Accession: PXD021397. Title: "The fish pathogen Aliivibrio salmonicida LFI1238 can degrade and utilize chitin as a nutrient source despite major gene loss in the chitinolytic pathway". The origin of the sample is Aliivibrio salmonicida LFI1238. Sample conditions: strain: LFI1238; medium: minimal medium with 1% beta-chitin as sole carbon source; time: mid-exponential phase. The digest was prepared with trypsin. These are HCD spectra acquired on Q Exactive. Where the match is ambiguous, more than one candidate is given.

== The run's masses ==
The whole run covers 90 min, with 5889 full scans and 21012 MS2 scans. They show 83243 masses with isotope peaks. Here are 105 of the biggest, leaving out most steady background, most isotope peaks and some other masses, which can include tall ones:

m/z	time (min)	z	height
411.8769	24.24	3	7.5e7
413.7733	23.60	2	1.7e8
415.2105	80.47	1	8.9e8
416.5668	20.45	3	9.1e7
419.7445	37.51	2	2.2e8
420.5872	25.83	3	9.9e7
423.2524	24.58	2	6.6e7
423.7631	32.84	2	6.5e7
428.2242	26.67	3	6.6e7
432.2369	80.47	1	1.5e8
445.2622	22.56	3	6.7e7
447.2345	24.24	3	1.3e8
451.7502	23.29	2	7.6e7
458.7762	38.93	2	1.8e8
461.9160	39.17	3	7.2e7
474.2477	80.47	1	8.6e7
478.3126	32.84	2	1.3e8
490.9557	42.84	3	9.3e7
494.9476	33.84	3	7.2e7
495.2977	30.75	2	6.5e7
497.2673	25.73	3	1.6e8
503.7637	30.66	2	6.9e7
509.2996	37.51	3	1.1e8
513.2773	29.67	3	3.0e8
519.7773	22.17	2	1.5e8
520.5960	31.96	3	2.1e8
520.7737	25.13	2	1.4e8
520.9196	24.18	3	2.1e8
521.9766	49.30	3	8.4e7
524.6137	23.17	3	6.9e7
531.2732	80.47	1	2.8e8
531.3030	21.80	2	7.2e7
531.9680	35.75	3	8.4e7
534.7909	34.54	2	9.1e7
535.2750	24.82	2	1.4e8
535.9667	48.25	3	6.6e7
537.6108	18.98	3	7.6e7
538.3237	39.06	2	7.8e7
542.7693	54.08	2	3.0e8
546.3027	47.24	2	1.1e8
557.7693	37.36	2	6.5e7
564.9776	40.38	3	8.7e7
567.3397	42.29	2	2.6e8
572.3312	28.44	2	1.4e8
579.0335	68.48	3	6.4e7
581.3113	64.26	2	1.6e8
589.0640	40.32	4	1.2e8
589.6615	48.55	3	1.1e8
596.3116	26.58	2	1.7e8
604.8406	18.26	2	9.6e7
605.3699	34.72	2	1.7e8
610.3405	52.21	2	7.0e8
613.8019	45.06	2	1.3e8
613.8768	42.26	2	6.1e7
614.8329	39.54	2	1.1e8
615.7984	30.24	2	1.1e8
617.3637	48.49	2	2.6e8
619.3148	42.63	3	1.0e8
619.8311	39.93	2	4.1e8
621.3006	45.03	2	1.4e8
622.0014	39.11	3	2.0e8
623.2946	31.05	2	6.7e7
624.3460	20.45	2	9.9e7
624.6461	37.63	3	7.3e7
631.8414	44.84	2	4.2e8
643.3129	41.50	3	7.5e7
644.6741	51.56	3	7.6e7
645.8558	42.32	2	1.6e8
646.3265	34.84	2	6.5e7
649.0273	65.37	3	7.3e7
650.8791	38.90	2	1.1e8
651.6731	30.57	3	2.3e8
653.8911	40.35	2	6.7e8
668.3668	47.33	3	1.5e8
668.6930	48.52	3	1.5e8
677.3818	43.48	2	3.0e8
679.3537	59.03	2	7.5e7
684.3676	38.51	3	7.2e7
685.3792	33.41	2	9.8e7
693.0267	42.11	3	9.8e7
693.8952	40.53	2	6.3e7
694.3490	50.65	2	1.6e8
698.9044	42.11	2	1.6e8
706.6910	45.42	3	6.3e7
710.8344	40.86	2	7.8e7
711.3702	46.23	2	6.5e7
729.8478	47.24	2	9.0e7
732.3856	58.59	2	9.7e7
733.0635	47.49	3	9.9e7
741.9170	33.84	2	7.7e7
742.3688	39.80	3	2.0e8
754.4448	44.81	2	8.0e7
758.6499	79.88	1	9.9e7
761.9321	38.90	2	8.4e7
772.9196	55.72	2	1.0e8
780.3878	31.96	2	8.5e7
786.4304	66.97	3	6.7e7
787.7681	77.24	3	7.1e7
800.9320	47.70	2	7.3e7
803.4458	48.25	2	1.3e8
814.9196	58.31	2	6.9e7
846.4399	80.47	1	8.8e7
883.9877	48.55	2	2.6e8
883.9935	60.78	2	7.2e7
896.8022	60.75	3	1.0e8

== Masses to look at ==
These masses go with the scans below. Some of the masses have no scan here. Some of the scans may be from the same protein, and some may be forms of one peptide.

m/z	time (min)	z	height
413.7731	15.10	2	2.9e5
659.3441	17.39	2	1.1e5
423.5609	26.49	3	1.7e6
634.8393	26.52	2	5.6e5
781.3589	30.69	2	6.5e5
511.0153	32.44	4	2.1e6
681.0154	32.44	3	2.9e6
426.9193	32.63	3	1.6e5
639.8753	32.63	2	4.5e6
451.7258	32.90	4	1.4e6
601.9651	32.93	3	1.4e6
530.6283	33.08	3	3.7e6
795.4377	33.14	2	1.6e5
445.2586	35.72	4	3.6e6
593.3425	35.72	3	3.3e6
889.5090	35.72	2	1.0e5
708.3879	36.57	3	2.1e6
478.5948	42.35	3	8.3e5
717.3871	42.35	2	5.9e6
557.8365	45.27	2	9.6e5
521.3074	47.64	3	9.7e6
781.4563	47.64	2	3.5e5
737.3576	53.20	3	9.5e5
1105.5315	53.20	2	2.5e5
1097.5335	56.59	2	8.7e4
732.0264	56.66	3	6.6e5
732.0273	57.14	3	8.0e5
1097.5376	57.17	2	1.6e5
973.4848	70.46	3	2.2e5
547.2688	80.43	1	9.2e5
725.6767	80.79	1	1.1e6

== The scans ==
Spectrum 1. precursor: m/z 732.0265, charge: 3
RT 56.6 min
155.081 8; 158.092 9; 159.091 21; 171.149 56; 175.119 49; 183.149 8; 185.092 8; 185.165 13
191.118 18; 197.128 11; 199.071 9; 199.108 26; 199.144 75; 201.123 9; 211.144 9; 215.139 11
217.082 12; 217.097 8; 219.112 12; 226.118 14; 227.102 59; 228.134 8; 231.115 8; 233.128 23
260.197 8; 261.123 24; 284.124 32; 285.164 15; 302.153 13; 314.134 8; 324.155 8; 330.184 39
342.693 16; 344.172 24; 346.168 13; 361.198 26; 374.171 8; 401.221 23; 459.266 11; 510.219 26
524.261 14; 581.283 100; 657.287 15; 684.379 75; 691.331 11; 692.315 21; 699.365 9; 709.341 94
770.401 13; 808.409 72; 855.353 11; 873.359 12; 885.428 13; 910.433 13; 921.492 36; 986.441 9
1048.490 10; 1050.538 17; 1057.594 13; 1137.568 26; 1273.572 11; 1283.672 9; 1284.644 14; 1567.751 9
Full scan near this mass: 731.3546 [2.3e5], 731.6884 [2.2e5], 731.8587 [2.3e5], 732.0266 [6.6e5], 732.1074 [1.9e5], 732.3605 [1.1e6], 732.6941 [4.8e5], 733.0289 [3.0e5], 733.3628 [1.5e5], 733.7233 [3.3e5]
Matches:
1. VVMAPEGPEFSELVQGYWR (confident, 99%)
From: Aldo/keto reductase (VSAL_II0467, B6ER90)
Labelled peaks: int GP at 155.081; y1-NH3 at 158.092; Imm-W at 159.091; a2 at 171.149; y1 at 175.119; int SE-H2O at 199.071; int PE-CO at 199.108; b2 at 199.144; int SE at 217.082; int PE at 227.102; int VQ at 228.134; int VM at 231.115; int PEG at 284.124; int VMA at 302.153; b3 at 330.184; y2-NH3 at 344.172; y2 at 361.198; int PEF at 374.171; b4 at 401.221; int PEGPE at 510.219; y3 at 524.261; y4 at 581.283; int PEGPEF at 657.287; y5-NH3 at 692.315; y5 at 709.341; y6 at 808.409; b9 at 910.433; y7 at 921.492; y8 at 1050.538; y9 at 1137.568; b12 at 1273.572; y10 at 1284.644; y13 at 1567.751

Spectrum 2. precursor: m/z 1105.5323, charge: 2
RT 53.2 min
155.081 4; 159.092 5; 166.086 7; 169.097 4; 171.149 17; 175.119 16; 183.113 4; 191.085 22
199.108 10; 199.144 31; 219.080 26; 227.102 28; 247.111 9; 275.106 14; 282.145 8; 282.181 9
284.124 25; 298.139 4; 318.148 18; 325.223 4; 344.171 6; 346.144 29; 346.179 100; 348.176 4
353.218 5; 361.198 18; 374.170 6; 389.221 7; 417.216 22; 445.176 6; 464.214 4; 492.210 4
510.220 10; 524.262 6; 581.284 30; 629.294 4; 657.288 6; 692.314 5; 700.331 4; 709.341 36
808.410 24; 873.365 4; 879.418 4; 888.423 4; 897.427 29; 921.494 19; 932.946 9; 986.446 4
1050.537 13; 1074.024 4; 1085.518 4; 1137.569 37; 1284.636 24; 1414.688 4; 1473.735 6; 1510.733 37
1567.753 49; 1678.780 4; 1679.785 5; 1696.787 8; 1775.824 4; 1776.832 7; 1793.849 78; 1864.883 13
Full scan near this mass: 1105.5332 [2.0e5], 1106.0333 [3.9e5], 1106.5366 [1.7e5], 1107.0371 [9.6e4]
Compared with scan 1, this peptide measures about 15.99 Da heavier. The peaks in common include that scan's y4, y5, y6, y7, y8, y9, y10 and y13. Shifted by that mass: that scan's b3 to 346.179, b4 to 417.216.
Matches:
1. VVM(ox)APEGPEFSELVQGYWR (confident, 99%)
From: Aldo/keto reductase (VSAL_II0467, B6ER90)
Labelled peaks: int GP at 155.081; Imm-W at 159.092; int AP at 169.097; a2 at 171.149; y1 at 175.119; int M(ox)A-CO at 191.085; int PE-CO at 199.108; b2 at 199.144; int M(ox)A at 219.080; int PE at 227.102; int VM(ox) at 247.111; b3-CH4SO at 282.181; int PEG at 284.124; int APE at 298.139; int VM(ox)A at 318.148; y2-NH3 at 344.171; b3 at 346.179; b4-CH4SO at 353.218; y2 at 361.198; int PEF at 374.170; a4 at 389.221; b4 at 417.216; int M(ox)APE at 445.176; int PEGPE at 510.220; y3 at 524.262; y4 at 581.284; int PEGPEF at 657.288; y5-NH3 at 692.314; b7 at 700.331; y5 at 709.341; y6 at 808.410; y15-H2O^2 at 888.423; y15^2 at 897.427; y7 at 921.494; y16^2 at 932.946; y8 at 1050.537; y9 at 1137.569; y10 at 1284.636; y12 at 1510.733; y13 at 1567.753; y14-H2O at 1678.780; y14-H2O isotope at 1679.785; y14 at 1696.787; y15-H2O at 1775.824; y15-NH3 at 1776.832; y15 at 1793.849; y16 at 1864.883

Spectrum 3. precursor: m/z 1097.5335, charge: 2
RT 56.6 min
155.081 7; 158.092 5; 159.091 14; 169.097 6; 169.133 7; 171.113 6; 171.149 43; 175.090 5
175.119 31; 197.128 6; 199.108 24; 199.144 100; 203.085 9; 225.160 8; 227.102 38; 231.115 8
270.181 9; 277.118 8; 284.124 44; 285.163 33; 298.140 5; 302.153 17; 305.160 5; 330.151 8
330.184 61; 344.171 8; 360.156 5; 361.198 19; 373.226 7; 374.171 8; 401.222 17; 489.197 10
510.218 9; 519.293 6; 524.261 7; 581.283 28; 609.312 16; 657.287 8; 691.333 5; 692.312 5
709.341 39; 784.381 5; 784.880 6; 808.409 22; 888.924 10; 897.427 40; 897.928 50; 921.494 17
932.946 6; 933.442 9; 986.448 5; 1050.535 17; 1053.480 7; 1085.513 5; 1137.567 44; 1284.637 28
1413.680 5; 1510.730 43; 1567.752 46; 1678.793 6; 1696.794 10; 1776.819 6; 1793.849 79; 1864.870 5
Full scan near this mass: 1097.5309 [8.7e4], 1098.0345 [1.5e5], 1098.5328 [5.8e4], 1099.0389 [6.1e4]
The same neutral mass as scan 1, at another charge and at about the same time. The peaks in common include that scan's y4, y5, y6, y7, y8, y9, y10 and y13.
Matches:
1. VVMAPEGPEFSELVQGYWR (confident, 99%)
From: Aldo/keto reductase (VSAL_II0467, B6ER90)
Labelled peaks: int GP at 155.081; y1-NH3 at 158.092; Imm-W at 159.091; int AP at 169.097; a2 at 171.149; int MA-CO at 175.090; y1 at 175.119; int PE-CO at 199.108; b2 at 199.144; int MA at 203.085; int PE at 227.102; int VM at 231.115; int EF at 277.118; int PEG at 284.124; int APE at 298.140; int VMA at 302.153; b3 at 330.184; y2-NH3 at 344.171; y2 at 361.198; a4 at 373.226; int PEF at 374.171; b4 at 401.222; int PEGPE at 510.218; y3 at 524.261; y4 at 581.283; int PEGPEF at 657.287; y5-NH3 at 692.312; y5 at 709.341; y13^2 at 784.381; y13^2 isotope at 784.880; y6 at 808.409; y15^2 at 897.427; y15^2 isotope at 897.928; y7 at 921.494; y16^2 at 932.946; y16^2 isotope at 933.442; y8 at 1050.535; y9 at 1137.567; y10 at 1284.637; y11 at 1413.680; y12 at 1510.730; y13 at 1567.752; y14-H2O at 1678.793; y14 at 1696.794; y15-NH3 at 1776.819; y15 at 1793.849; y16 at 1864.870

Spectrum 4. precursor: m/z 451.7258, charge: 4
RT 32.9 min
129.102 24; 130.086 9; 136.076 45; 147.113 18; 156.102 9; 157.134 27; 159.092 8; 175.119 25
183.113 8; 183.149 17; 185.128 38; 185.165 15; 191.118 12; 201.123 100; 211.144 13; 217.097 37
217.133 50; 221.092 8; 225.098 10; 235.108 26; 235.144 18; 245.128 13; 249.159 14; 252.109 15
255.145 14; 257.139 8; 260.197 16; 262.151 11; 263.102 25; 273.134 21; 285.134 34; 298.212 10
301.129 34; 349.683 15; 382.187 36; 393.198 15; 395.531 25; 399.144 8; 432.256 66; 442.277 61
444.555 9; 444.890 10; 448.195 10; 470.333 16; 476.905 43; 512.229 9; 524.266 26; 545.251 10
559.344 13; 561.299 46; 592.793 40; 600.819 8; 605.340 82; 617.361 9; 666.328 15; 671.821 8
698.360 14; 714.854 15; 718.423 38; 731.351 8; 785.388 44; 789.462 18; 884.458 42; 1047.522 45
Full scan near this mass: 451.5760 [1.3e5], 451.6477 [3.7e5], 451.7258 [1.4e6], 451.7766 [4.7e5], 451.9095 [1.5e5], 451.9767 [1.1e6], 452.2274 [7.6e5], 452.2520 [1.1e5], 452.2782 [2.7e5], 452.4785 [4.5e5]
Matches:
1. FDIPFHYVSHEGLSR (confident, 99%)
From: Formyltetrahydrofolate deformylase (purU, B6EI15)
Labelled peaks: Imm-Y at 136.076; y1 at 175.119; a2 at 235.108; y2 at 262.151; b2 at 263.102; y6^2 at 349.683; int PFH at 382.187; y7^2 at 393.198; y10^3 at 395.531; y4 at 432.256; y11^3 at 444.555; y11^3 isotope at 444.890; int FHY at 448.195; y12^3 at 476.905; y9^2 at 524.266; int PFHY at 545.251; y5 at 561.299; y10^2 at 592.793; y11^2 at 666.328; y6 at 698.360; y12^2 at 714.854; int PFHYVS at 731.351; y7 at 785.388; y8 at 884.458; y9 at 1047.522
Another precursor seems to contribute: LAIYGLPR, charge 2, m/z 451.78; its peaks: b2 at 185.128; b3 at 298.212; y4 at 442.277; y5 at 605.340; y6 at 718.423; y7 at 789.462

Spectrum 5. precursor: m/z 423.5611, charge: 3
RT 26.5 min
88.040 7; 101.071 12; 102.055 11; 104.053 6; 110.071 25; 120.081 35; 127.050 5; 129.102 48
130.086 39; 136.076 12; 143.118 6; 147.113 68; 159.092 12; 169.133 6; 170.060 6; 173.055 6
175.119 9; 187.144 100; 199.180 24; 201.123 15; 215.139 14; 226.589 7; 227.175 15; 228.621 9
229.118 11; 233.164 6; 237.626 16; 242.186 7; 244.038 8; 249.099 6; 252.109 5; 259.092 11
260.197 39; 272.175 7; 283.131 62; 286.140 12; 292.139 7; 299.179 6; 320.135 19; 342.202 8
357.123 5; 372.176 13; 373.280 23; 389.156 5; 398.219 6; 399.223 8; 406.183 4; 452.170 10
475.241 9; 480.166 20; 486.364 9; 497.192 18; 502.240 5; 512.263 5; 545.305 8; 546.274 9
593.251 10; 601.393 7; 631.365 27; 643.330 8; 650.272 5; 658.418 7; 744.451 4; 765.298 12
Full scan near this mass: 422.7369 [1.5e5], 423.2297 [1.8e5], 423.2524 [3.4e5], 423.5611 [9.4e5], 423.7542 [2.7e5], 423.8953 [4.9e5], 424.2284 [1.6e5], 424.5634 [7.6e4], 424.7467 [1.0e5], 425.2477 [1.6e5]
Matches:
1. EAHC(cam)IGDILIK (confident, 99%)
From: Formyltetrahydrofolate deformylase (purU, B6EI15)
Labelled peaks: Imm-D at 88.040; a1 at 102.055; Imm-H at 110.071; y1-H2O at 129.102; y1-NH3 at 130.086; y1 at 147.113; int GD at 173.055; y3^2 at 187.144; int IL-CO at 199.180; int DI-CO at 201.123; int IL at 227.175; int DI at 229.118; y2-H2O at 242.186; y2 at 260.197; int IGD at 286.140; b3-H2O at 320.135; int DIL at 342.202; y3 at 373.280; int IGDI at 399.223; b4-H2O at 480.166; y4 at 486.364; b5-H2O at 593.251; y5 at 601.393; b6-H2O at 650.272; y6 at 658.418; b7-H2O at 765.298
Another precursor seems to contribute: FLHNIPAWNR, charge 3, m/z 423.23; its peaks: y1 at 175.119; b3 at 398.219; y3 at 475.241; b4 at 512.263; y4 at 546.274; y5 at 643.330

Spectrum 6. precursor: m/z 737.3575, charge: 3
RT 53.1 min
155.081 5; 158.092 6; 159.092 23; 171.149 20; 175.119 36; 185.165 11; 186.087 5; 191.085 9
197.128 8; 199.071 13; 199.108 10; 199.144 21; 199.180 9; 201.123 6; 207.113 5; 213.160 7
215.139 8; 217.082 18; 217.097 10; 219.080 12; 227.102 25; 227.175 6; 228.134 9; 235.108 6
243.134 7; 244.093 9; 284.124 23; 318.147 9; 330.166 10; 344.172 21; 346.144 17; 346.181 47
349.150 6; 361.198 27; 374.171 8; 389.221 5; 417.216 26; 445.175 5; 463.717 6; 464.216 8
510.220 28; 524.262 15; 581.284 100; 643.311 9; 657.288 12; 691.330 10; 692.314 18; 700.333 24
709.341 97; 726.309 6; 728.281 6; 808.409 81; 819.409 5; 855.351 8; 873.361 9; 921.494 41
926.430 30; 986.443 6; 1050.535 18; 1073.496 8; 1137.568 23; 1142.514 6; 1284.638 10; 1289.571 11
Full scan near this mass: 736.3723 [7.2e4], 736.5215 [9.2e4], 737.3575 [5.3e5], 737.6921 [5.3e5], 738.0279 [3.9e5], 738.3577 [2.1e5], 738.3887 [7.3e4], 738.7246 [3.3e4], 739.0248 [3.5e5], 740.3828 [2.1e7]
Same neutral mass as scan 2, at another charge and at about the same time. The peaks in common include that scan's y3, y4, y5, y6, y7, y8, y9 and y10.
Matches:
1. VVM(ox)APEGPEFSELVQGYWR (confident, 99%)
From: Aldo/keto reductase (VSAL_II0467, B6ER90)
Labelled peaks: int GP at 155.081; y1-NH3 at 158.092; Imm-W at 159.092; a2 at 171.149; y1 at 175.119; int LV-CO at 185.165; int QG at 186.087; int M(ox)A-CO at 191.085; int SE-H2O at 199.071; int PE-CO at 199.108; b2 at 199.144; int FS-CO at 207.113; int LV at 213.160; int EL-CO at 215.139; int SE at 217.082; int FS-H2O at 217.097; int M(ox)A at 219.080; int PE at 227.102; int VQ at 228.134; int FS at 235.108; int EL at 243.134; int PEG at 284.124; int VM(ox)A at 318.147; int SEL at 330.166; y2-NH3 at 344.172; b3 at 346.181; int QGY at 349.150; y2 at 361.198; int PEF at 374.171; a4 at 389.221; b4 at 417.216; int M(ox)APE at 445.175; int PEGPE at 510.220; y3 at 524.262; y4 at 581.284; b6 at 643.311; int PEGPEF at 657.288; y5-NH3 at 692.314; b7 at 700.333; y5 at 709.341; y6 at 808.409; y7 at 921.494; b9 at 926.430; y8 at 1050.535; b10 at 1073.496; y9 at 1137.568; b11-H2O at 1142.514; y10 at 1284.638; b12 at 1289.571

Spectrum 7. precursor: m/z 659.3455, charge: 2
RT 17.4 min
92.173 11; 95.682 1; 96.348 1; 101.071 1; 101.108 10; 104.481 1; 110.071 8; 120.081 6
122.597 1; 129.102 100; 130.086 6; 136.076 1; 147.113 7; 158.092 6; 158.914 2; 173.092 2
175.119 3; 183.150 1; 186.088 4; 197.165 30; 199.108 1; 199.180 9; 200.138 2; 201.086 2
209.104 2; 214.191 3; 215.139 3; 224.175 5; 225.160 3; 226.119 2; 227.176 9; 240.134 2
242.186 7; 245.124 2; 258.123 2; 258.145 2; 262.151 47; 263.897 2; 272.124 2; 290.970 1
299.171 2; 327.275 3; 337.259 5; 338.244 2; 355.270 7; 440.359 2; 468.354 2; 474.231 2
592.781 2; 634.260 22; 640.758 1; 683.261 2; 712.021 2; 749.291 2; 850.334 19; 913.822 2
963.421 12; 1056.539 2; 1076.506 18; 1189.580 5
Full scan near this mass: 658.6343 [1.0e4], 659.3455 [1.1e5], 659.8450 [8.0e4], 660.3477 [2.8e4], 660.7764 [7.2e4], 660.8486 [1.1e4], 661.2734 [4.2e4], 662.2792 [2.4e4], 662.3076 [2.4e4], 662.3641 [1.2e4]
Matches:
1. KILLTDC(cam)PDSR (confident, 99%)
From: Formyltetrahydrofolate deformylase (purU, B6EI15)
Labelled peaks: a1 at 101.108; y1-NH3 at 158.092; y1 at 175.119; int IL-CO at 199.180; a2 at 214.191; int LT at 215.139; b2-H2O at 224.175; b2-NH3 at 225.160; int IL at 227.176; b2 at 242.186; y2-NH3 at 245.124; y2 at 262.151; a3 at 327.275; b3-H2O at 337.259; b3-NH3 at 338.244; b3 at 355.270; a4 at 440.359; b4 at 468.354; y4 at 474.231; y5 at 634.260; y6 at 749.291; y7 at 850.334; y8 at 963.421; b9 at 1056.539; y9 at 1076.506; y10 at 1189.580

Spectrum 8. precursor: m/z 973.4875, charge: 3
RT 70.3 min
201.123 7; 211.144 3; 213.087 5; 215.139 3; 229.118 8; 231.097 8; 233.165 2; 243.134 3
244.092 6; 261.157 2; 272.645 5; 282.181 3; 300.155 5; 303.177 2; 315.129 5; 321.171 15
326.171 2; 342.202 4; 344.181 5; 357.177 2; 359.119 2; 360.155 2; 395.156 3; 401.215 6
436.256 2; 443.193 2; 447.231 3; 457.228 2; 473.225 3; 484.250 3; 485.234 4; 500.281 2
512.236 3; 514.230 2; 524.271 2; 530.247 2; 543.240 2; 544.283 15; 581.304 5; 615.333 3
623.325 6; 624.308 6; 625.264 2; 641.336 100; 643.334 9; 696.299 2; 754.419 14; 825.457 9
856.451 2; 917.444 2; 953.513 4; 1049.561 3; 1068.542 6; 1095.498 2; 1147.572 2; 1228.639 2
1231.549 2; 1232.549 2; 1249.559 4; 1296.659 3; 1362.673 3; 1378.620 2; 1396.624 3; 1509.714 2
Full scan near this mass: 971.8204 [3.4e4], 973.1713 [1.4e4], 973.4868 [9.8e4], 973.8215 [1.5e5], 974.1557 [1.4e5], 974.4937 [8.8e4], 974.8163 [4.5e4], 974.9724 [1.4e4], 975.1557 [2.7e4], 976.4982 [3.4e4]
Matches:
1. TELEGIFNDETFLLDIDQALPPGSQR (confident, 99%)
From: Formyltetrahydrofolate deformylase (purU, B6EI15)
Labelled peaks: int LD-CO at 201.123; int LP at 211.144; b2-H2O at 213.087; int EL-CO at 215.139; int LD at 229.118; b2 at 231.097; int IF-CO at 233.165; int EL at 243.134; int DQ at 244.092; int IF at 261.157; y5^2 at 272.645; int ALP at 282.181; int LEG at 300.155; y2 at 303.177; int DQA at 315.129; y6^2 at 321.171; b3-H2O at 326.171; int LLD at 342.202; b3 at 344.181; int IDQ at 357.177; int NDE at 359.119; y4 at 447.231; int LDID at 457.228; b4 at 473.225; b5-H2O at 512.236; b5 at 530.247; y5 at 544.283; a6 at 615.333; y6-H2O at 623.325; y6-NH3 at 624.308; y6 at 641.336; b6 at 643.334; y7 at 754.419; y8 at 825.457; y9 at 953.513; y10 at 1068.542; b11-H2O at 1231.549; b11-H2O isotope at 1232.549; b11 at 1249.559; y12 at 1296.659; b12-H2O at 1378.620; b12 at 1396.624; b13 at 1509.714

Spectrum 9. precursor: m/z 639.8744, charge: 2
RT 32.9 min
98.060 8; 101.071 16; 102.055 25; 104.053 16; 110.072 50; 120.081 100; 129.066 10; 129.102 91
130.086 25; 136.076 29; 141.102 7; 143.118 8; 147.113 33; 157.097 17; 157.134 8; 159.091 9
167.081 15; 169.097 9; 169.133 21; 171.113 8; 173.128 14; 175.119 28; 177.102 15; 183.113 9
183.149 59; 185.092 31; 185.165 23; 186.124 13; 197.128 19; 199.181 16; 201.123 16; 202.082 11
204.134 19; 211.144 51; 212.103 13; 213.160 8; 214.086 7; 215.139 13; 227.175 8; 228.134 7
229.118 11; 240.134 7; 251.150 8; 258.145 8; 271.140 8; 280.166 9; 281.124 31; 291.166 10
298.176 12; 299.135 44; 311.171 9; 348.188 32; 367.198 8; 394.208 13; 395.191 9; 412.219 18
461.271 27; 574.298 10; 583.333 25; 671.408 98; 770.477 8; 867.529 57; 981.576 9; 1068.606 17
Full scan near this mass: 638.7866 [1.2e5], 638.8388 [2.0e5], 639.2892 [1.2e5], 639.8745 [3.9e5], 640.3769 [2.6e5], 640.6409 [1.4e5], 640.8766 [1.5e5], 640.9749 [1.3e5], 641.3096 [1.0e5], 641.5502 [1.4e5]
Matches:
1. LPSNPVPIIGSGK (confident, 99%)
From: Aldo/keto reductase (VSAL_II0467, B6ER90)
Labelled peaks: y1-H2O at 129.102; y1-NH3 at 130.086; y1 at 147.113; a2 at 183.149; y2-H2O at 186.124; int GSG at 202.082; y2 at 204.134; b2 at 211.144; int IGS-H2O at 240.134; int IGS at 258.145; b3-H2O at 280.166; int PSN-H2O at 281.124; y3 at 291.166; b3 at 298.176; int PSN at 299.135; int NPV at 311.171; y4 at 348.188; b4-H2O at 394.208; b4-NH3 at 395.191; b4 at 412.219; y5 at 461.271; y12^2 at 583.333; y7 at 671.408; y8 at 770.477; y9 at 867.529; y10 at 981.576; y11 at 1068.606

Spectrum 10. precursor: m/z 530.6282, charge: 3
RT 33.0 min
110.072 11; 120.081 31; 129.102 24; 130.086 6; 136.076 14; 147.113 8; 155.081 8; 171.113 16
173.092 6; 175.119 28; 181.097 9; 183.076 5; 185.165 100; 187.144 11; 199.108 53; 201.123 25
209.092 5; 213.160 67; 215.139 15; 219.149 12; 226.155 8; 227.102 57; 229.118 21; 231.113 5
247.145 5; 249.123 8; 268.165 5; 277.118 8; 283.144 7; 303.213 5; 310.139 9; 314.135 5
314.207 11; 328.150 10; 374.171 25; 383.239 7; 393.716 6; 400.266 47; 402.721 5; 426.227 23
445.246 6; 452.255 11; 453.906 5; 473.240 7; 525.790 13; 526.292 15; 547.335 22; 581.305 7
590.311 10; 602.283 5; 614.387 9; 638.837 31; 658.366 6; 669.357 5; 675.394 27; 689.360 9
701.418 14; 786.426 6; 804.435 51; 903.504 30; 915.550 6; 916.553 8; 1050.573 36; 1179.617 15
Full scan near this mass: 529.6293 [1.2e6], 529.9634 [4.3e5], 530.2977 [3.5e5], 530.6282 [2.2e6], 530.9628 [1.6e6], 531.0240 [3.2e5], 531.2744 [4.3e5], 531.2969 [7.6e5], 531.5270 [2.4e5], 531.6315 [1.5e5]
Matches:
1. VLTPEFVEQFPKR (confident, 99%)
From: Formyltetrahydrofolate deformylase (purU, B6EI15)
Labelled peaks: Imm-F at 120.081; int TP-CO at 171.113; y1 at 175.119; int TP-H2O at 181.097; a2 at 185.165; int LT-CO at 187.144; int TP at 199.108; int VE-CO at 201.123; int PE-H2O at 209.092; b2 at 213.160; int LT at 215.139; int FV-CO at 219.149; int PK at 226.155; int PE at 227.102; int VE at 229.118; int FV at 247.145; int EF-CO at 249.123; int EF at 277.118; y2 at 303.213; int TPE-H2O at 310.139; b3 at 314.207; int TPE at 328.150; int PEF at 374.171; y3-NH3 at 383.239; y6-H2O^2 at 393.716; y3 at 400.266; y6^2 at 402.721; y10^3 at 426.227; y7^2 at 452.255; int PEFV at 473.240; y8^2 at 525.790; y8^2 isotope at 526.292; y4 at 547.335; y9-H2O^2 at 581.305; y9^2 at 590.311; int PEFVE at 602.283; y10^2 at 638.837; y5-NH3 at 658.366; b6-H2O at 669.357; y5 at 675.394; y11^2 at 689.360; y6 at 804.435; y7 at 903.504; y8 at 1050.573; y9 at 1179.617

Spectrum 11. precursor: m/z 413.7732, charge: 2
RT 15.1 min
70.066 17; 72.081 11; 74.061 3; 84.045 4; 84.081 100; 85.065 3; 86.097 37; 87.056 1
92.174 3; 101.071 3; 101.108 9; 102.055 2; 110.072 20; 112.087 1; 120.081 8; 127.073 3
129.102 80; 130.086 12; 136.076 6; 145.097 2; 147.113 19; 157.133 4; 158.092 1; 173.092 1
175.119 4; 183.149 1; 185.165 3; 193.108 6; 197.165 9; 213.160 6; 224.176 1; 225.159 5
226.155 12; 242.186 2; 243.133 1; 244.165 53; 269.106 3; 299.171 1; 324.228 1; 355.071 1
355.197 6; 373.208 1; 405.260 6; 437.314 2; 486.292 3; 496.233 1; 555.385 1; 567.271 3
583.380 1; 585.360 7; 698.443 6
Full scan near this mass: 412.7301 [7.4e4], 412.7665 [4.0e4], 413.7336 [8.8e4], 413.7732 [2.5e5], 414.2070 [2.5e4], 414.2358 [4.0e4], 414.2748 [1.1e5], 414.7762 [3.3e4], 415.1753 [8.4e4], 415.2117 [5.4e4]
Matches:
1. KLVLEPK (confident, 99%)
From: Formyltetrahydrofolate deformylase (purU, B6EI15)
Labelled peaks: Imm-P at 70.066; Imm-V at 72.081; Imm-E-H2O at 84.045; Imm-K-NH3 at 84.081; Imm-L/I at 86.097; a1 at 101.108; Imm-E at 102.055; y1-H2O at 129.102; y1-NH3 at 130.086; y1 at 147.113; b2-H2O at 224.176; b2-NH3 at 225.159; y2-H2O at 226.155; b2 at 242.186; y2 at 244.165; b3-NH3 at 324.228; y3-H2O at 355.197; y3 at 373.208; prec-NH3^2 at 405.260; b4-NH3 at 437.314; y4 at 486.292; a5 at 555.385; b5 at 583.380; y5 at 585.360; y6 at 698.443

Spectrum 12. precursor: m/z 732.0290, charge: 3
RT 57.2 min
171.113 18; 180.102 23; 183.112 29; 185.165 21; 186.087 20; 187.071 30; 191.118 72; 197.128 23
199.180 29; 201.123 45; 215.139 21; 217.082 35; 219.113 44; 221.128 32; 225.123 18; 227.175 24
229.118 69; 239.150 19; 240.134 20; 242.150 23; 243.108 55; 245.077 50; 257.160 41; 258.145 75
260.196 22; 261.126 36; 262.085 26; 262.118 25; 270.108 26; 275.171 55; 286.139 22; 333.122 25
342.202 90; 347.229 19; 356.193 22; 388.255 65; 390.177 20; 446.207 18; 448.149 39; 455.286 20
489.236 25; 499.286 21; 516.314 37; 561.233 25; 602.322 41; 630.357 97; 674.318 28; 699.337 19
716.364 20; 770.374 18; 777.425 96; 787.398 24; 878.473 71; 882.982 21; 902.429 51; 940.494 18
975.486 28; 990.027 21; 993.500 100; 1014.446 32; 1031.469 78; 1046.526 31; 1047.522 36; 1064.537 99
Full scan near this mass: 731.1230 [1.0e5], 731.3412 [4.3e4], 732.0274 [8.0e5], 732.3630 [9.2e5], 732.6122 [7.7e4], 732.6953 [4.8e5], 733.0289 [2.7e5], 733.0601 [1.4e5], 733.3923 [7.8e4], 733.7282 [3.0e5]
Matches:
1. LDILM(ox)NADEVADTFNQLQK (confident, 99%)
From: Aldo/keto reductase (VSAL_II0467, B6ER90)
Labelled peaks: int VA at 171.113; int NA at 186.087; int AD at 187.071; int IL-CO at 199.180; a2 at 201.123; int DT at 217.082; int IL at 227.175; b2 at 229.118; int QL at 242.150; int NQ at 243.108; int DE at 245.077; y2-H2O at 257.160; y2-NH3 at 258.145; int LM(ox) at 261.126; int M(ox)N at 262.085; int FN at 262.118; y2 at 275.171; int VAD at 286.139; int M(ox)NA at 333.122; b3 at 342.202; int NQL at 356.193; y3 at 388.255; int FNQ at 390.177; int LM(ox)NA at 446.207; int M(ox)NAD at 448.149; b4 at 455.286; int DILM(ox) at 489.236; y4-NH3 at 499.286; y4 at 516.314; b5 at 602.322; y5 at 630.357; b6-NH3 at 699.337; b6 at 716.364; b7-NH3 at 770.374; y6 at 777.425; b7 at 787.398; y7 at 878.473; b8 at 902.429; y8-H2O at 975.486; y8 at 993.500; b9-NH3 at 1014.446; b9 at 1031.469; y9-H2O at 1046.526; y9-H2O isotope at 1047.522; y9 at 1064.537

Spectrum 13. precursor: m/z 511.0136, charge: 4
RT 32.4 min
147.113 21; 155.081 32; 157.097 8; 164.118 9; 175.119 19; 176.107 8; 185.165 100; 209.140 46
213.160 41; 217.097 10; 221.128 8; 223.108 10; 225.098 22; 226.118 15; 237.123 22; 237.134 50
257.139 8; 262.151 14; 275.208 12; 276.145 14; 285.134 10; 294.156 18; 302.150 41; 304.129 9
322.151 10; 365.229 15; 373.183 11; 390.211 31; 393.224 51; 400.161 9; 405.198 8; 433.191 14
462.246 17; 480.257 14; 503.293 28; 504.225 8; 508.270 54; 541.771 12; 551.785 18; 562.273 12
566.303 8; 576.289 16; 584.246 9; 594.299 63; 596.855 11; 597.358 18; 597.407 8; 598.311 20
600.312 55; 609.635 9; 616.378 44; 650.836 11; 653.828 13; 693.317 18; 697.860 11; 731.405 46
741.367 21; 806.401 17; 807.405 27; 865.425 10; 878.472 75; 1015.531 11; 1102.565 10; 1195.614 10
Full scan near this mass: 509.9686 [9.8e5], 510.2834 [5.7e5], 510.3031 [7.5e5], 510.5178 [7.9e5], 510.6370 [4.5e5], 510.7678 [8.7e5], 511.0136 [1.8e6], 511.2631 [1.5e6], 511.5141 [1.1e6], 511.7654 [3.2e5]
Matches:
1. HVGVSNFTPSHFDLLQSR (confident, 99%)
From: Aldo/keto reductase (VSAL_II0467, B6ER90)
Labelled peaks: int VG at 157.097; y1 at 175.119; a2 at 209.140; int SH at 225.098; b2 at 237.134; int HF-CO at 257.139; y2 at 262.151; b3-H2O at 276.145; int HF at 285.134; b3 at 294.156; int PSH at 322.151; a4 at 365.229; y3-NH3 at 373.183; y3 at 390.211; b4 at 393.224; int HFD at 400.161; b5-H2O at 462.246; b5 at 480.257; y4 at 503.293; y8^2 at 508.270; y9^2 at 551.785; a6 at 566.303; b6-H2O at 576.289; int PSHFD at 584.246; b6 at 594.299; y10^2 at 600.312; y5 at 616.378; y11^2 at 650.836; y6 at 731.405; b7 at 741.367; y7 at 878.472; y8 at 1015.531; y9 at 1102.565

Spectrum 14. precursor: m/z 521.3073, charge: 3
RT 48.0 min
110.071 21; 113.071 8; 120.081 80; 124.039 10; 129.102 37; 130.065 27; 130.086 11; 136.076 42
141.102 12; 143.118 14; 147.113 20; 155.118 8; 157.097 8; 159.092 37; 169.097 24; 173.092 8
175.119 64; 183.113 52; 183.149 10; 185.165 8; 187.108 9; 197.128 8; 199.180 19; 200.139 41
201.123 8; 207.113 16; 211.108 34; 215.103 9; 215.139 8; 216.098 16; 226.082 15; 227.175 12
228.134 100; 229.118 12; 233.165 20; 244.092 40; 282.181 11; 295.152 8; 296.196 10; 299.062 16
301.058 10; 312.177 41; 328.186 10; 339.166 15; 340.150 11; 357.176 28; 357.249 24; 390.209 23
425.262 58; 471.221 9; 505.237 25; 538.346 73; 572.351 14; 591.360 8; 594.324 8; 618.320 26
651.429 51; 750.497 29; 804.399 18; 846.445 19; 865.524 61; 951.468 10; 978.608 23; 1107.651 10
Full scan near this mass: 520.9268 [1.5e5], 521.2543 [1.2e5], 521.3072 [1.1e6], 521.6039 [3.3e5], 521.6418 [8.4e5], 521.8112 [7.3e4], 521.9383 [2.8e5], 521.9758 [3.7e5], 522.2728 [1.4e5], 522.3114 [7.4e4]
Matches:
1. LNINEIDVLLIHR (confident, 99%)
From: Aldo/keto reductase (VSAL_II0467, B6ER90)
Labelled peaks: Imm-H at 110.071; y1 at 175.119; int DV-CO at 187.108; int LL-CO at 199.180; a2 at 200.139; int ID-CO at 201.123; b2-NH3 at 211.108; int DV at 215.103; int NE-CO at 216.098; int NE-H2O at 226.082; int LL at 227.175; b2 at 228.134; int ID at 229.118; int NE at 244.092; y2-NH3 at 295.152; y2 at 312.177; int IDV at 328.186; int INE-H2O at 339.166; int INE at 357.176; y3 at 425.262; int NINE at 471.221; y4 at 538.346; y5 at 651.429; y6 at 750.497; y7 at 865.524; y8 at 978.608; y9 at 1107.651
Another precursor seems to contribute: ATGTPAIFWLDTNR, charge 3, m/z 521.60; its peaks: b2 at 173.092; y3 at 390.209; y4 at 505.237; y5 at 618.320; y6 at 804.399; y7 at 951.468

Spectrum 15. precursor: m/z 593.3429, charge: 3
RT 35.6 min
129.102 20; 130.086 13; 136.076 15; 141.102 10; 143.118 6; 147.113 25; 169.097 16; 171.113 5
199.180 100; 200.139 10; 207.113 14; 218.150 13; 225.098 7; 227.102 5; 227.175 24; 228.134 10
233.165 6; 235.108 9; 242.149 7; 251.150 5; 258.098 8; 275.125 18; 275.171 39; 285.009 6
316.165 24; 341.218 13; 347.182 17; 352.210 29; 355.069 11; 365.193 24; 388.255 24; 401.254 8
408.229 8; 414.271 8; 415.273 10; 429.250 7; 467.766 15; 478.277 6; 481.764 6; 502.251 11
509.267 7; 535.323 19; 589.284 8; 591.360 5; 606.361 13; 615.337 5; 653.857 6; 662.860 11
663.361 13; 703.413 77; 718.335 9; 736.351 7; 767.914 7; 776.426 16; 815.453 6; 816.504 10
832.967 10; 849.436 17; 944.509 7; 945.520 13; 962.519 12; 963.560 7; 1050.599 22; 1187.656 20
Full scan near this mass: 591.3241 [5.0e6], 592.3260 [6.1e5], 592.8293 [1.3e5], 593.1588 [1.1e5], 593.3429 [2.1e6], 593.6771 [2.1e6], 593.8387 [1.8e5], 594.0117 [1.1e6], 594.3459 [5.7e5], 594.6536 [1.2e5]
Matches:
1. IINIHHSFLPAFIGAK (confident, 99%)
From: Formyltetrahydrofolate deformylase (purU, B6EI15)
Labelled peaks: y1-H2O at 129.102; y1-NH3 at 130.086; int PA-CO at 141.102; int IG-CO at 143.118; y1 at 147.113; int PA at 169.097; int IG at 171.113; a2 at 199.180; y2-H2O at 200.139; int SF-CO at 207.113; y2 at 218.150; int HS at 225.098; b2 at 227.175; int IN at 228.134; int SF at 235.108; int IGA at 242.149; int IH at 251.150; int HH at 275.125; y3 at 275.171; int PAF at 316.165; b3 at 341.218; y7^2 at 352.210; int NIH at 365.193; y4 at 388.255; b7^2 at 408.229; int FLPA at 429.250; int INIH at 478.277; b8^2 at 481.764; int NIHH at 502.251; y5 at 535.323; b5 at 591.360; y6 at 606.361; y12-H2O^2 at 653.857; y12^2 at 662.860; y12^2 isotope at 663.361; y7 at 703.413; y14-NH3^2 at 767.914; y14^2 at 776.426; b7 at 815.453; y8 at 816.504; y15^2 at 832.967; b8-H2O at 944.509; b8 at 962.519; y9 at 963.560; y10 at 1050.599; y11 at 1187.656

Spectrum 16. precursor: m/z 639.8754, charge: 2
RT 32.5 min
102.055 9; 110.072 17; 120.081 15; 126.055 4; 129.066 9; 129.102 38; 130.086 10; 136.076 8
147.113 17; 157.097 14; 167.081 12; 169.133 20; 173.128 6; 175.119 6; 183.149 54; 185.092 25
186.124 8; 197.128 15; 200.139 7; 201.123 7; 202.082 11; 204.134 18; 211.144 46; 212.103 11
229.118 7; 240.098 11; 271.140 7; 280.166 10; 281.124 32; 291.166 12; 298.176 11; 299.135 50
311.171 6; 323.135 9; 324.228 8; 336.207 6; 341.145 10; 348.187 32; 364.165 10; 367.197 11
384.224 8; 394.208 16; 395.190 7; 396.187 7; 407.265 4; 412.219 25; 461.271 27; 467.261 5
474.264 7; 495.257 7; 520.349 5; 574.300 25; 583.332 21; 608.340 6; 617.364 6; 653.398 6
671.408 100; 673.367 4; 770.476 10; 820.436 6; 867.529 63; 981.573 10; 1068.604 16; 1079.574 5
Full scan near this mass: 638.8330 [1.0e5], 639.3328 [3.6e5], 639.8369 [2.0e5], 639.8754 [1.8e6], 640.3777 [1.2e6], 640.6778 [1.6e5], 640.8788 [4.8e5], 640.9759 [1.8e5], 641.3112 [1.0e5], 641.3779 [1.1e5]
The same precursor as scan 9 and at about the same time. Recurring here: scan 9's y4, y5, y7, y8, y9, y10, y11 and y12^2.
Matches:
1. LPSNPVPIIGSGK (confident, 99%)
From: Aldo/keto reductase (VSAL_II0467, B6ER90)
Labelled peaks: y1-H2O at 129.102; y1-NH3 at 130.086; y1 at 147.113; int PS-CO at 157.097; int PS-H2O at 167.081; int PV-CO at 169.133; a2 at 183.149; int PS at 185.092; y2-H2O at 186.124; int PV at 197.128; int SN at 202.082; y2 at 204.134; b2 at 211.144; int NP at 212.103; b3-H2O at 280.166; int PSN-H2O at 281.124; y3 at 291.166; b3 at 298.176; int PSN at 299.135; int NPV at 311.171; int PII at 324.228; y7^2 at 336.207; y4 at 348.187; a4 at 384.224; b4-H2O at 394.208; b4-NH3 at 395.190; int PSNP at 396.187; int PVPI at 407.265; b4 at 412.219; y5 at 461.271; int PSNPV at 495.257; int PVPII at 520.349; y12^2 at 583.332; b6 at 608.340; y7-H2O at 653.398; y7 at 671.408; y8 at 770.476; y9 at 867.529; y10 at 981.573; y11 at 1068.604

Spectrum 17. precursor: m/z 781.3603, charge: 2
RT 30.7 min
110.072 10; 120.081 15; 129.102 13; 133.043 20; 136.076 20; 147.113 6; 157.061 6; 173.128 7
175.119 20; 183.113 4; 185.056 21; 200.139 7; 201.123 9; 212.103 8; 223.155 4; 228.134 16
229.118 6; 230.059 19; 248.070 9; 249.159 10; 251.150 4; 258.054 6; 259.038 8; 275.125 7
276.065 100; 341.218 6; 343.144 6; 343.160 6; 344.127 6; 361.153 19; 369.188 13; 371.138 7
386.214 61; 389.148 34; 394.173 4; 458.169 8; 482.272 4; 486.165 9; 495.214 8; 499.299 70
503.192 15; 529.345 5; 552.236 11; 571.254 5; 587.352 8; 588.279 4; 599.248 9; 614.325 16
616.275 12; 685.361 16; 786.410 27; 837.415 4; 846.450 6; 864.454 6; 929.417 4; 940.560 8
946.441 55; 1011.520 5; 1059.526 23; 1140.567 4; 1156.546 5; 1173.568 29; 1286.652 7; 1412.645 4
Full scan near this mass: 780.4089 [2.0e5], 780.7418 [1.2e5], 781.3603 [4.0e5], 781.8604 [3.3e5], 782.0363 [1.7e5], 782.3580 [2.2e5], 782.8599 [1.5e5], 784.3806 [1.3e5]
Matches:
1. C(cam)DINLC(cam)TADLPNR (confident, 99%)
From: Aldo/keto reductase (VSAL_II0467, B6ER90)
Labelled peaks: a1 at 133.043; y1 at 175.119; int IN-CO at 200.139; int DI-CO at 201.123; int PN at 212.103; int IN at 228.134; int DI at 229.118; a2 at 248.070; b2-H2O at 258.054; b2 at 276.065; int INL at 341.218; int DIN at 343.160; a3 at 361.153; y3-NH3 at 369.188; b3-H2O at 371.138; y3 at 386.214; b3 at 389.148; y4-NH3 at 482.272; b4-NH3 at 486.165; y4 at 499.299; b4 at 503.192; a5 at 588.279; b5-NH3 at 599.248; y5 at 614.325; b5 at 616.275; y6 at 685.361; y7 at 786.410; y8-NH3 at 929.417; y8 at 946.441; y9 at 1059.526; y10-NH3 at 1156.546; y10 at 1173.568; y11 at 1286.652

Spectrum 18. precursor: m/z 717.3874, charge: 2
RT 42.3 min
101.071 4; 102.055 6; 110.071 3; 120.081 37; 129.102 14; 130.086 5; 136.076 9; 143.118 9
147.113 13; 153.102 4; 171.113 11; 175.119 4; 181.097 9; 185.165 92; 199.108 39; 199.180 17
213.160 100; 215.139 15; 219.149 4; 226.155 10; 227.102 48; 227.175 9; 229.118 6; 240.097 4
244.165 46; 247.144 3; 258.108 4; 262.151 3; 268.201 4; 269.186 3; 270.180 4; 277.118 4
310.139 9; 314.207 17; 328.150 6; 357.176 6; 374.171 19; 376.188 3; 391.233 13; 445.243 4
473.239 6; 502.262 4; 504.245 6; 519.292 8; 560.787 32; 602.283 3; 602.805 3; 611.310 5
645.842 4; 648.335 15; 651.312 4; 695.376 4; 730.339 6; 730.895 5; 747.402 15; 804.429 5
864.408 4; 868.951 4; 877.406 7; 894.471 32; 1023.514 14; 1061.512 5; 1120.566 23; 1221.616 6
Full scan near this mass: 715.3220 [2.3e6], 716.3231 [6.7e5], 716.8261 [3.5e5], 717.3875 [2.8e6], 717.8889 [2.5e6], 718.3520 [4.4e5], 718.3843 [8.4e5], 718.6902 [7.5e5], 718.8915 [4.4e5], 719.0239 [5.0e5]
Against scan 10, this peptide measures about 156.10 Da lighter. Shared peaks include scan 10's b2 and b3. Moved by the same mass: scan 10's y2 to 147.113 (y1 here), y3 to 244.165 (y2 here), y4 to 391.233 (y3 here), y5 to 519.292 (y4 here), y6 to 648.335 (y5 here).
Matches:
1. VLTPEFVEQFPK (confident, 99%)
From: Formyltetrahydrofolate deformylase (purU, B6EI15)
Labelled peaks: Imm-Q at 101.071; Imm-E at 102.055; Imm-F at 120.081; y1-H2O at 129.102; y1-NH3 at 130.086; y1 at 147.113; int TP-CO at 171.113; int TP-H2O at 181.097; a2 at 185.165; int TP at 199.108; b2 at 213.160; int LT at 215.139; int FV-CO at 219.149; y2-H2O at 226.155; int PE at 227.102; int VE at 229.118; int EQ-H2O at 240.097; y2 at 244.165; int FV at 247.144; int EQ at 258.108; int EF at 277.118; int TPE-H2O at 310.139; b3 at 314.207; int TPE at 328.150; int VEQ at 357.176; int PEF at 374.171; int EFV at 376.188; y3 at 391.233; int PEFV at 473.239; y4-NH3 at 502.262; int FVEQ at 504.245; y4 at 519.292; y9^2 at 560.787; int PEFVE at 602.283; y10^2 at 611.310; y5 at 648.335; int PEFVEQ at 730.339; y6 at 747.402; y7 at 894.471; y8 at 1023.514; y9 at 1120.566; y10 at 1221.616

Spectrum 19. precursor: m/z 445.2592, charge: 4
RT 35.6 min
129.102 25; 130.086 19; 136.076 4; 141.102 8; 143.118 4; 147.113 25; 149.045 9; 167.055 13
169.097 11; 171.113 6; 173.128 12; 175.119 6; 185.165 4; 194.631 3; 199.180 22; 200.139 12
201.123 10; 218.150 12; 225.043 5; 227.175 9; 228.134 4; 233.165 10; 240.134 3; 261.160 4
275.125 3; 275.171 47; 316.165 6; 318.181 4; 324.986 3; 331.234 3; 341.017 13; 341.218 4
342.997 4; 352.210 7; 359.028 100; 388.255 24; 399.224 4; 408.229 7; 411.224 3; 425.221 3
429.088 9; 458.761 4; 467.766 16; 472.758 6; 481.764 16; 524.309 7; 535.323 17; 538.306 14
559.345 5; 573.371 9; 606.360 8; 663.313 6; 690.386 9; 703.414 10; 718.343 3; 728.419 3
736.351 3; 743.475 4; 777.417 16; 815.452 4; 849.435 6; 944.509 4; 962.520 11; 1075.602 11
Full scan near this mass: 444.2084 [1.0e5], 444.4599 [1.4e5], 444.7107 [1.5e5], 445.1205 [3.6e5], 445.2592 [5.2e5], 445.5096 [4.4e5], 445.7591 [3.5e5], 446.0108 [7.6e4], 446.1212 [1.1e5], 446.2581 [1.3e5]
The same neutral mass as scan 15, in a different charge state and at about the same time. Recurring here: scan 15's y1, y2, y3, y4, y5, y6, y7 and y7^2.
Matches:
1. IINIHHSFLPAFIGAK (confident, 99%)
From: Formyltetrahydrofolate deformylase (purU, B6EI15)
Labelled peaks: y1-H2O at 129.102; y1-NH3 at 130.086; int PA-CO at 141.102; int IG-CO at 143.118; y1 at 147.113; int PA at 169.097; int IG at 171.113; y4^2 at 194.631; a2 at 199.180; y2-H2O at 200.139; y2-NH3 at 201.123; y2 at 218.150; b2 at 227.175; int IN at 228.134; int FL-CO at 233.165; int FL at 261.160; int HH at 275.125; y3 at 275.171; int PAF at 316.165; int FIG at 318.181; b3 at 341.218; y7^2 at 352.210; y4 at 388.255; b7-H2O^2 at 399.224; b7^2 at 408.229; b8-H2O^2 at 472.758; b8^2 at 481.764; y5 at 535.323; b9^2 at 538.306; y6 at 606.360; y7 at 703.414; b6 at 728.419; b7 at 815.452; b8-H2O at 944.509; b8 at 962.520; b9 at 1075.602

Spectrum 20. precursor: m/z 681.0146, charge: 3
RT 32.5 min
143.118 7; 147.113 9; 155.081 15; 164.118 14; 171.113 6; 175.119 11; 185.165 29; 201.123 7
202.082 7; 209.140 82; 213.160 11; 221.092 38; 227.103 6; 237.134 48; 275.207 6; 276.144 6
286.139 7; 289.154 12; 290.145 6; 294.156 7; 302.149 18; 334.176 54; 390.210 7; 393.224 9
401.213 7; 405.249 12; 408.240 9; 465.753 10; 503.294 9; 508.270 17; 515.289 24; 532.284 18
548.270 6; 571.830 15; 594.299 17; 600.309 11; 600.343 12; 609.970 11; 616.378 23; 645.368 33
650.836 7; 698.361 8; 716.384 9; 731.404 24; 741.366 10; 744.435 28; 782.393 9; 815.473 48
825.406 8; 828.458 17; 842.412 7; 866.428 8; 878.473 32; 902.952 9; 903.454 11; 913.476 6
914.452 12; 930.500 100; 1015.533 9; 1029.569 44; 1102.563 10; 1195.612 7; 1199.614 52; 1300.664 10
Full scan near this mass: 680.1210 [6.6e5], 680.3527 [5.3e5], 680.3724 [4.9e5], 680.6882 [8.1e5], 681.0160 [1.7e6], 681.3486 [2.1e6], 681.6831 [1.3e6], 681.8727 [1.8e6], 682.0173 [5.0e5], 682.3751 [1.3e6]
Same neutral mass as scan 13, in a different charge state and at about the same time. Recurring here: scan 13's y5, y6, y7, y8, y8^2, y9, y10^2 and y11^2.
Matches:
1. HVGVSNFTPSHFDLLQSR (confident, 99%)
From: Aldo/keto reductase (VSAL_II0467, B6ER90)
Labelled peaks: y1 at 175.119; a2 at 209.140; b2 at 237.134; b3-H2O at 276.144; int TPS at 286.139; b3 at 294.156; y3 at 390.210; b4 at 393.224; y4 at 503.294; y8^2 at 508.270; b6 at 594.299; y10^2 at 600.309; y5 at 616.378; y11^2 at 650.836; y6 at 731.404; b7 at 741.366; b8 at 842.412; y7 at 878.473; y16^2 at 902.952; y16^2 isotope at 903.454; y8 at 1015.533; y9 at 1102.563; y10 at 1199.614; y11 at 1300.664
Another precursor seems to contribute: YGLVDAVLNKRD, charge 2, m/z 681.87; its peaks: b2 at 221.092; y2 at 290.145; b3 at 334.176; y4 at 532.284; b5 at 548.270; y5 at 645.368; y6 at 744.435; y7 at 815.473; y8 at 930.500; y9 at 1029.569

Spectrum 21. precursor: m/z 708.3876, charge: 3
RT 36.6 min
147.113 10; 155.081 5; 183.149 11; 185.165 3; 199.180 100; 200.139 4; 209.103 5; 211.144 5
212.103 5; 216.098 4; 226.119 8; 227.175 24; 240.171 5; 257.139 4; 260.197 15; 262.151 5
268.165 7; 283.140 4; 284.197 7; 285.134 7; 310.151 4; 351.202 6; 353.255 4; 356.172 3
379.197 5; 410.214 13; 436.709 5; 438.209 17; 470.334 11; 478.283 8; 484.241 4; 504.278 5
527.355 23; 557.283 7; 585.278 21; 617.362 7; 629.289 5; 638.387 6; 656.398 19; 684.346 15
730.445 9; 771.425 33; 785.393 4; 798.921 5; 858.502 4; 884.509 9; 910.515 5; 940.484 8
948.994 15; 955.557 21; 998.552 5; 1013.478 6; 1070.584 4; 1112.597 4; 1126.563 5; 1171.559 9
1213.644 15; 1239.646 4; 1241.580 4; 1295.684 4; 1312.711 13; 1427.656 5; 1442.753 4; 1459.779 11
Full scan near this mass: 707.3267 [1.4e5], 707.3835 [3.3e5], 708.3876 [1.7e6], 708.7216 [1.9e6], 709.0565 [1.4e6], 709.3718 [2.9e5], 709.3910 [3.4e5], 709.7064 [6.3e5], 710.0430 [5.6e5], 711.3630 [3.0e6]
Matches:
1. IIGATAHFVTNNLDEGPIIK (confident, 99%)
From: Formyltetrahydrofolate deformylase (purU, B6EI15)
Labelled peaks: y1 at 147.113; int GP at 155.081; int PI-CO at 183.149; a2 at 199.180; int AH at 209.103; int PI at 211.144; int TN at 216.098; b2 at 227.175; int HF-CO at 257.139; y2 at 260.197; int GPI at 268.165; b3 at 284.197; int HF at 285.134; int TAH at 310.151; int AHF at 356.172; y4 at 470.334; y5 at 527.355; y6-H2O at 638.387; y6 at 656.398; y7 at 771.425; y14^2 at 798.921; y8 at 884.509; b9 at 910.515; y18-NH3^2 at 940.484; y18^2 at 948.994; y9 at 998.552; y10 at 1112.597; y11 at 1213.644; b12 at 1239.646; y12-NH3 at 1295.684; y12 at 1312.711; y13-NH3 at 1442.753; y13 at 1459.779
Another precursor seems to contribute: DRIEDKDLADPQLLLESR, charge 3, m/z 709.38; its peaks: y2 at 262.151; y4 at 504.278; y5 at 617.362; b5 at 629.289; y6 at 730.445; y7 at 858.502; y8 at 955.557; y9 at 1070.584; b10 at 1171.559

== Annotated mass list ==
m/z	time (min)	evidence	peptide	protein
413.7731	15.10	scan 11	KLVLEPK	purU
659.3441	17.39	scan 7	KILLTDC(cam)PDSR	purU
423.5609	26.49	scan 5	EAHC(cam)IGDILIK	purU
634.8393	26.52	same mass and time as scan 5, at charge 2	EAHC(cam)IGDILIK	purU
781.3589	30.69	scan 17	C(cam)DINLC(cam)TADLPNR	Aldo/keto reductase (B6ER90)
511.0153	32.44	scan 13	HVGVSNFTPSHFDLLQSR	Aldo/keto reductase (B6ER90)
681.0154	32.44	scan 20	HVGVSNFTPSHFDLLQSR	Aldo/keto reductase (B6ER90)
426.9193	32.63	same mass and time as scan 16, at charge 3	LPSNPVPIIGSGK	Aldo/keto reductase (B6ER90)
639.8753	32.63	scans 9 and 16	LPSNPVPIIGSGK	Aldo/keto reductase (B6ER90)
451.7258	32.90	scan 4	FDIPFHYVSHEGLSR	purU
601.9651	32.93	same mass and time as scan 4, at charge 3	FDIPFHYVSHEGLSR	purU
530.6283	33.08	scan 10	VLTPEFVEQFPKR	purU
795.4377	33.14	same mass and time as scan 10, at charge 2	VLTPEFVEQFPKR	purU
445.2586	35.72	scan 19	IINIHHSFLPAFIGAK	purU
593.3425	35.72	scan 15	IINIHHSFLPAFIGAK	purU
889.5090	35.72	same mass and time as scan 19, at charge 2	IINIHHSFLPAFIGAK	purU
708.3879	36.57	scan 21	IIGATAHFVTNNLDEGPIIK	purU
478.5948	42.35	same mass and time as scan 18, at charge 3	VLTPEFVEQFPK	purU
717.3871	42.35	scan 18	VLTPEFVEQFPK	purU
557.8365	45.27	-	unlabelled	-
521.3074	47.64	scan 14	LNINEIDVLLIHR	Aldo/keto reductase (B6ER90)
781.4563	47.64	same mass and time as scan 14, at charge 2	LNINEIDVLLIHR	Aldo/keto reductase (B6ER90)
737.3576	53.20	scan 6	VVM(ox)APEGPEFSELVQGYWR	Aldo/keto reductase (B6ER90)
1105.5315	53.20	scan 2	VVM(ox)APEGPEFSELVQGYWR	Aldo/keto reductase (B6ER90)
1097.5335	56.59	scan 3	VVMAPEGPEFSELVQGYWR	Aldo/keto reductase (B6ER90)
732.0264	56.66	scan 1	VVMAPEGPEFSELVQGYWR	Aldo/keto reductase (B6ER90)
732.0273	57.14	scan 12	LDILM(ox)NADEVADTFNQLQK	Aldo/keto reductase (B6ER90)
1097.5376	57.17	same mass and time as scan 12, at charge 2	LDILM(ox)NADEVADTFNQLQK	Aldo/keto reductase (B6ER90)
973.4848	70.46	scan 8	TELEGIFNDETFLLDIDQALPPGSQR	purU
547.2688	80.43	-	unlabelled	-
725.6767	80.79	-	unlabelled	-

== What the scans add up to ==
- Scans 1, 2, 3, 6, 9, 12, 13, 14, 16, 17 and 20: 6 peptides of Aldo/keto reductase (VSAL_II0467, B6ER90). These scans cover residues 4-22, 83-95, 118-149, 155-172 and 256-268 of its 301 residues.
- Scans 4, 5, 7, 8, 10, 11, 15, 18, 19 and 21: 9 peptides of Formyltetrahydrofolate deformylase (purU, B6EI15). These scans cover residues 4-14, 49-81, 91-101, 128-142, 169-197 and 209-228 of its 277 residues.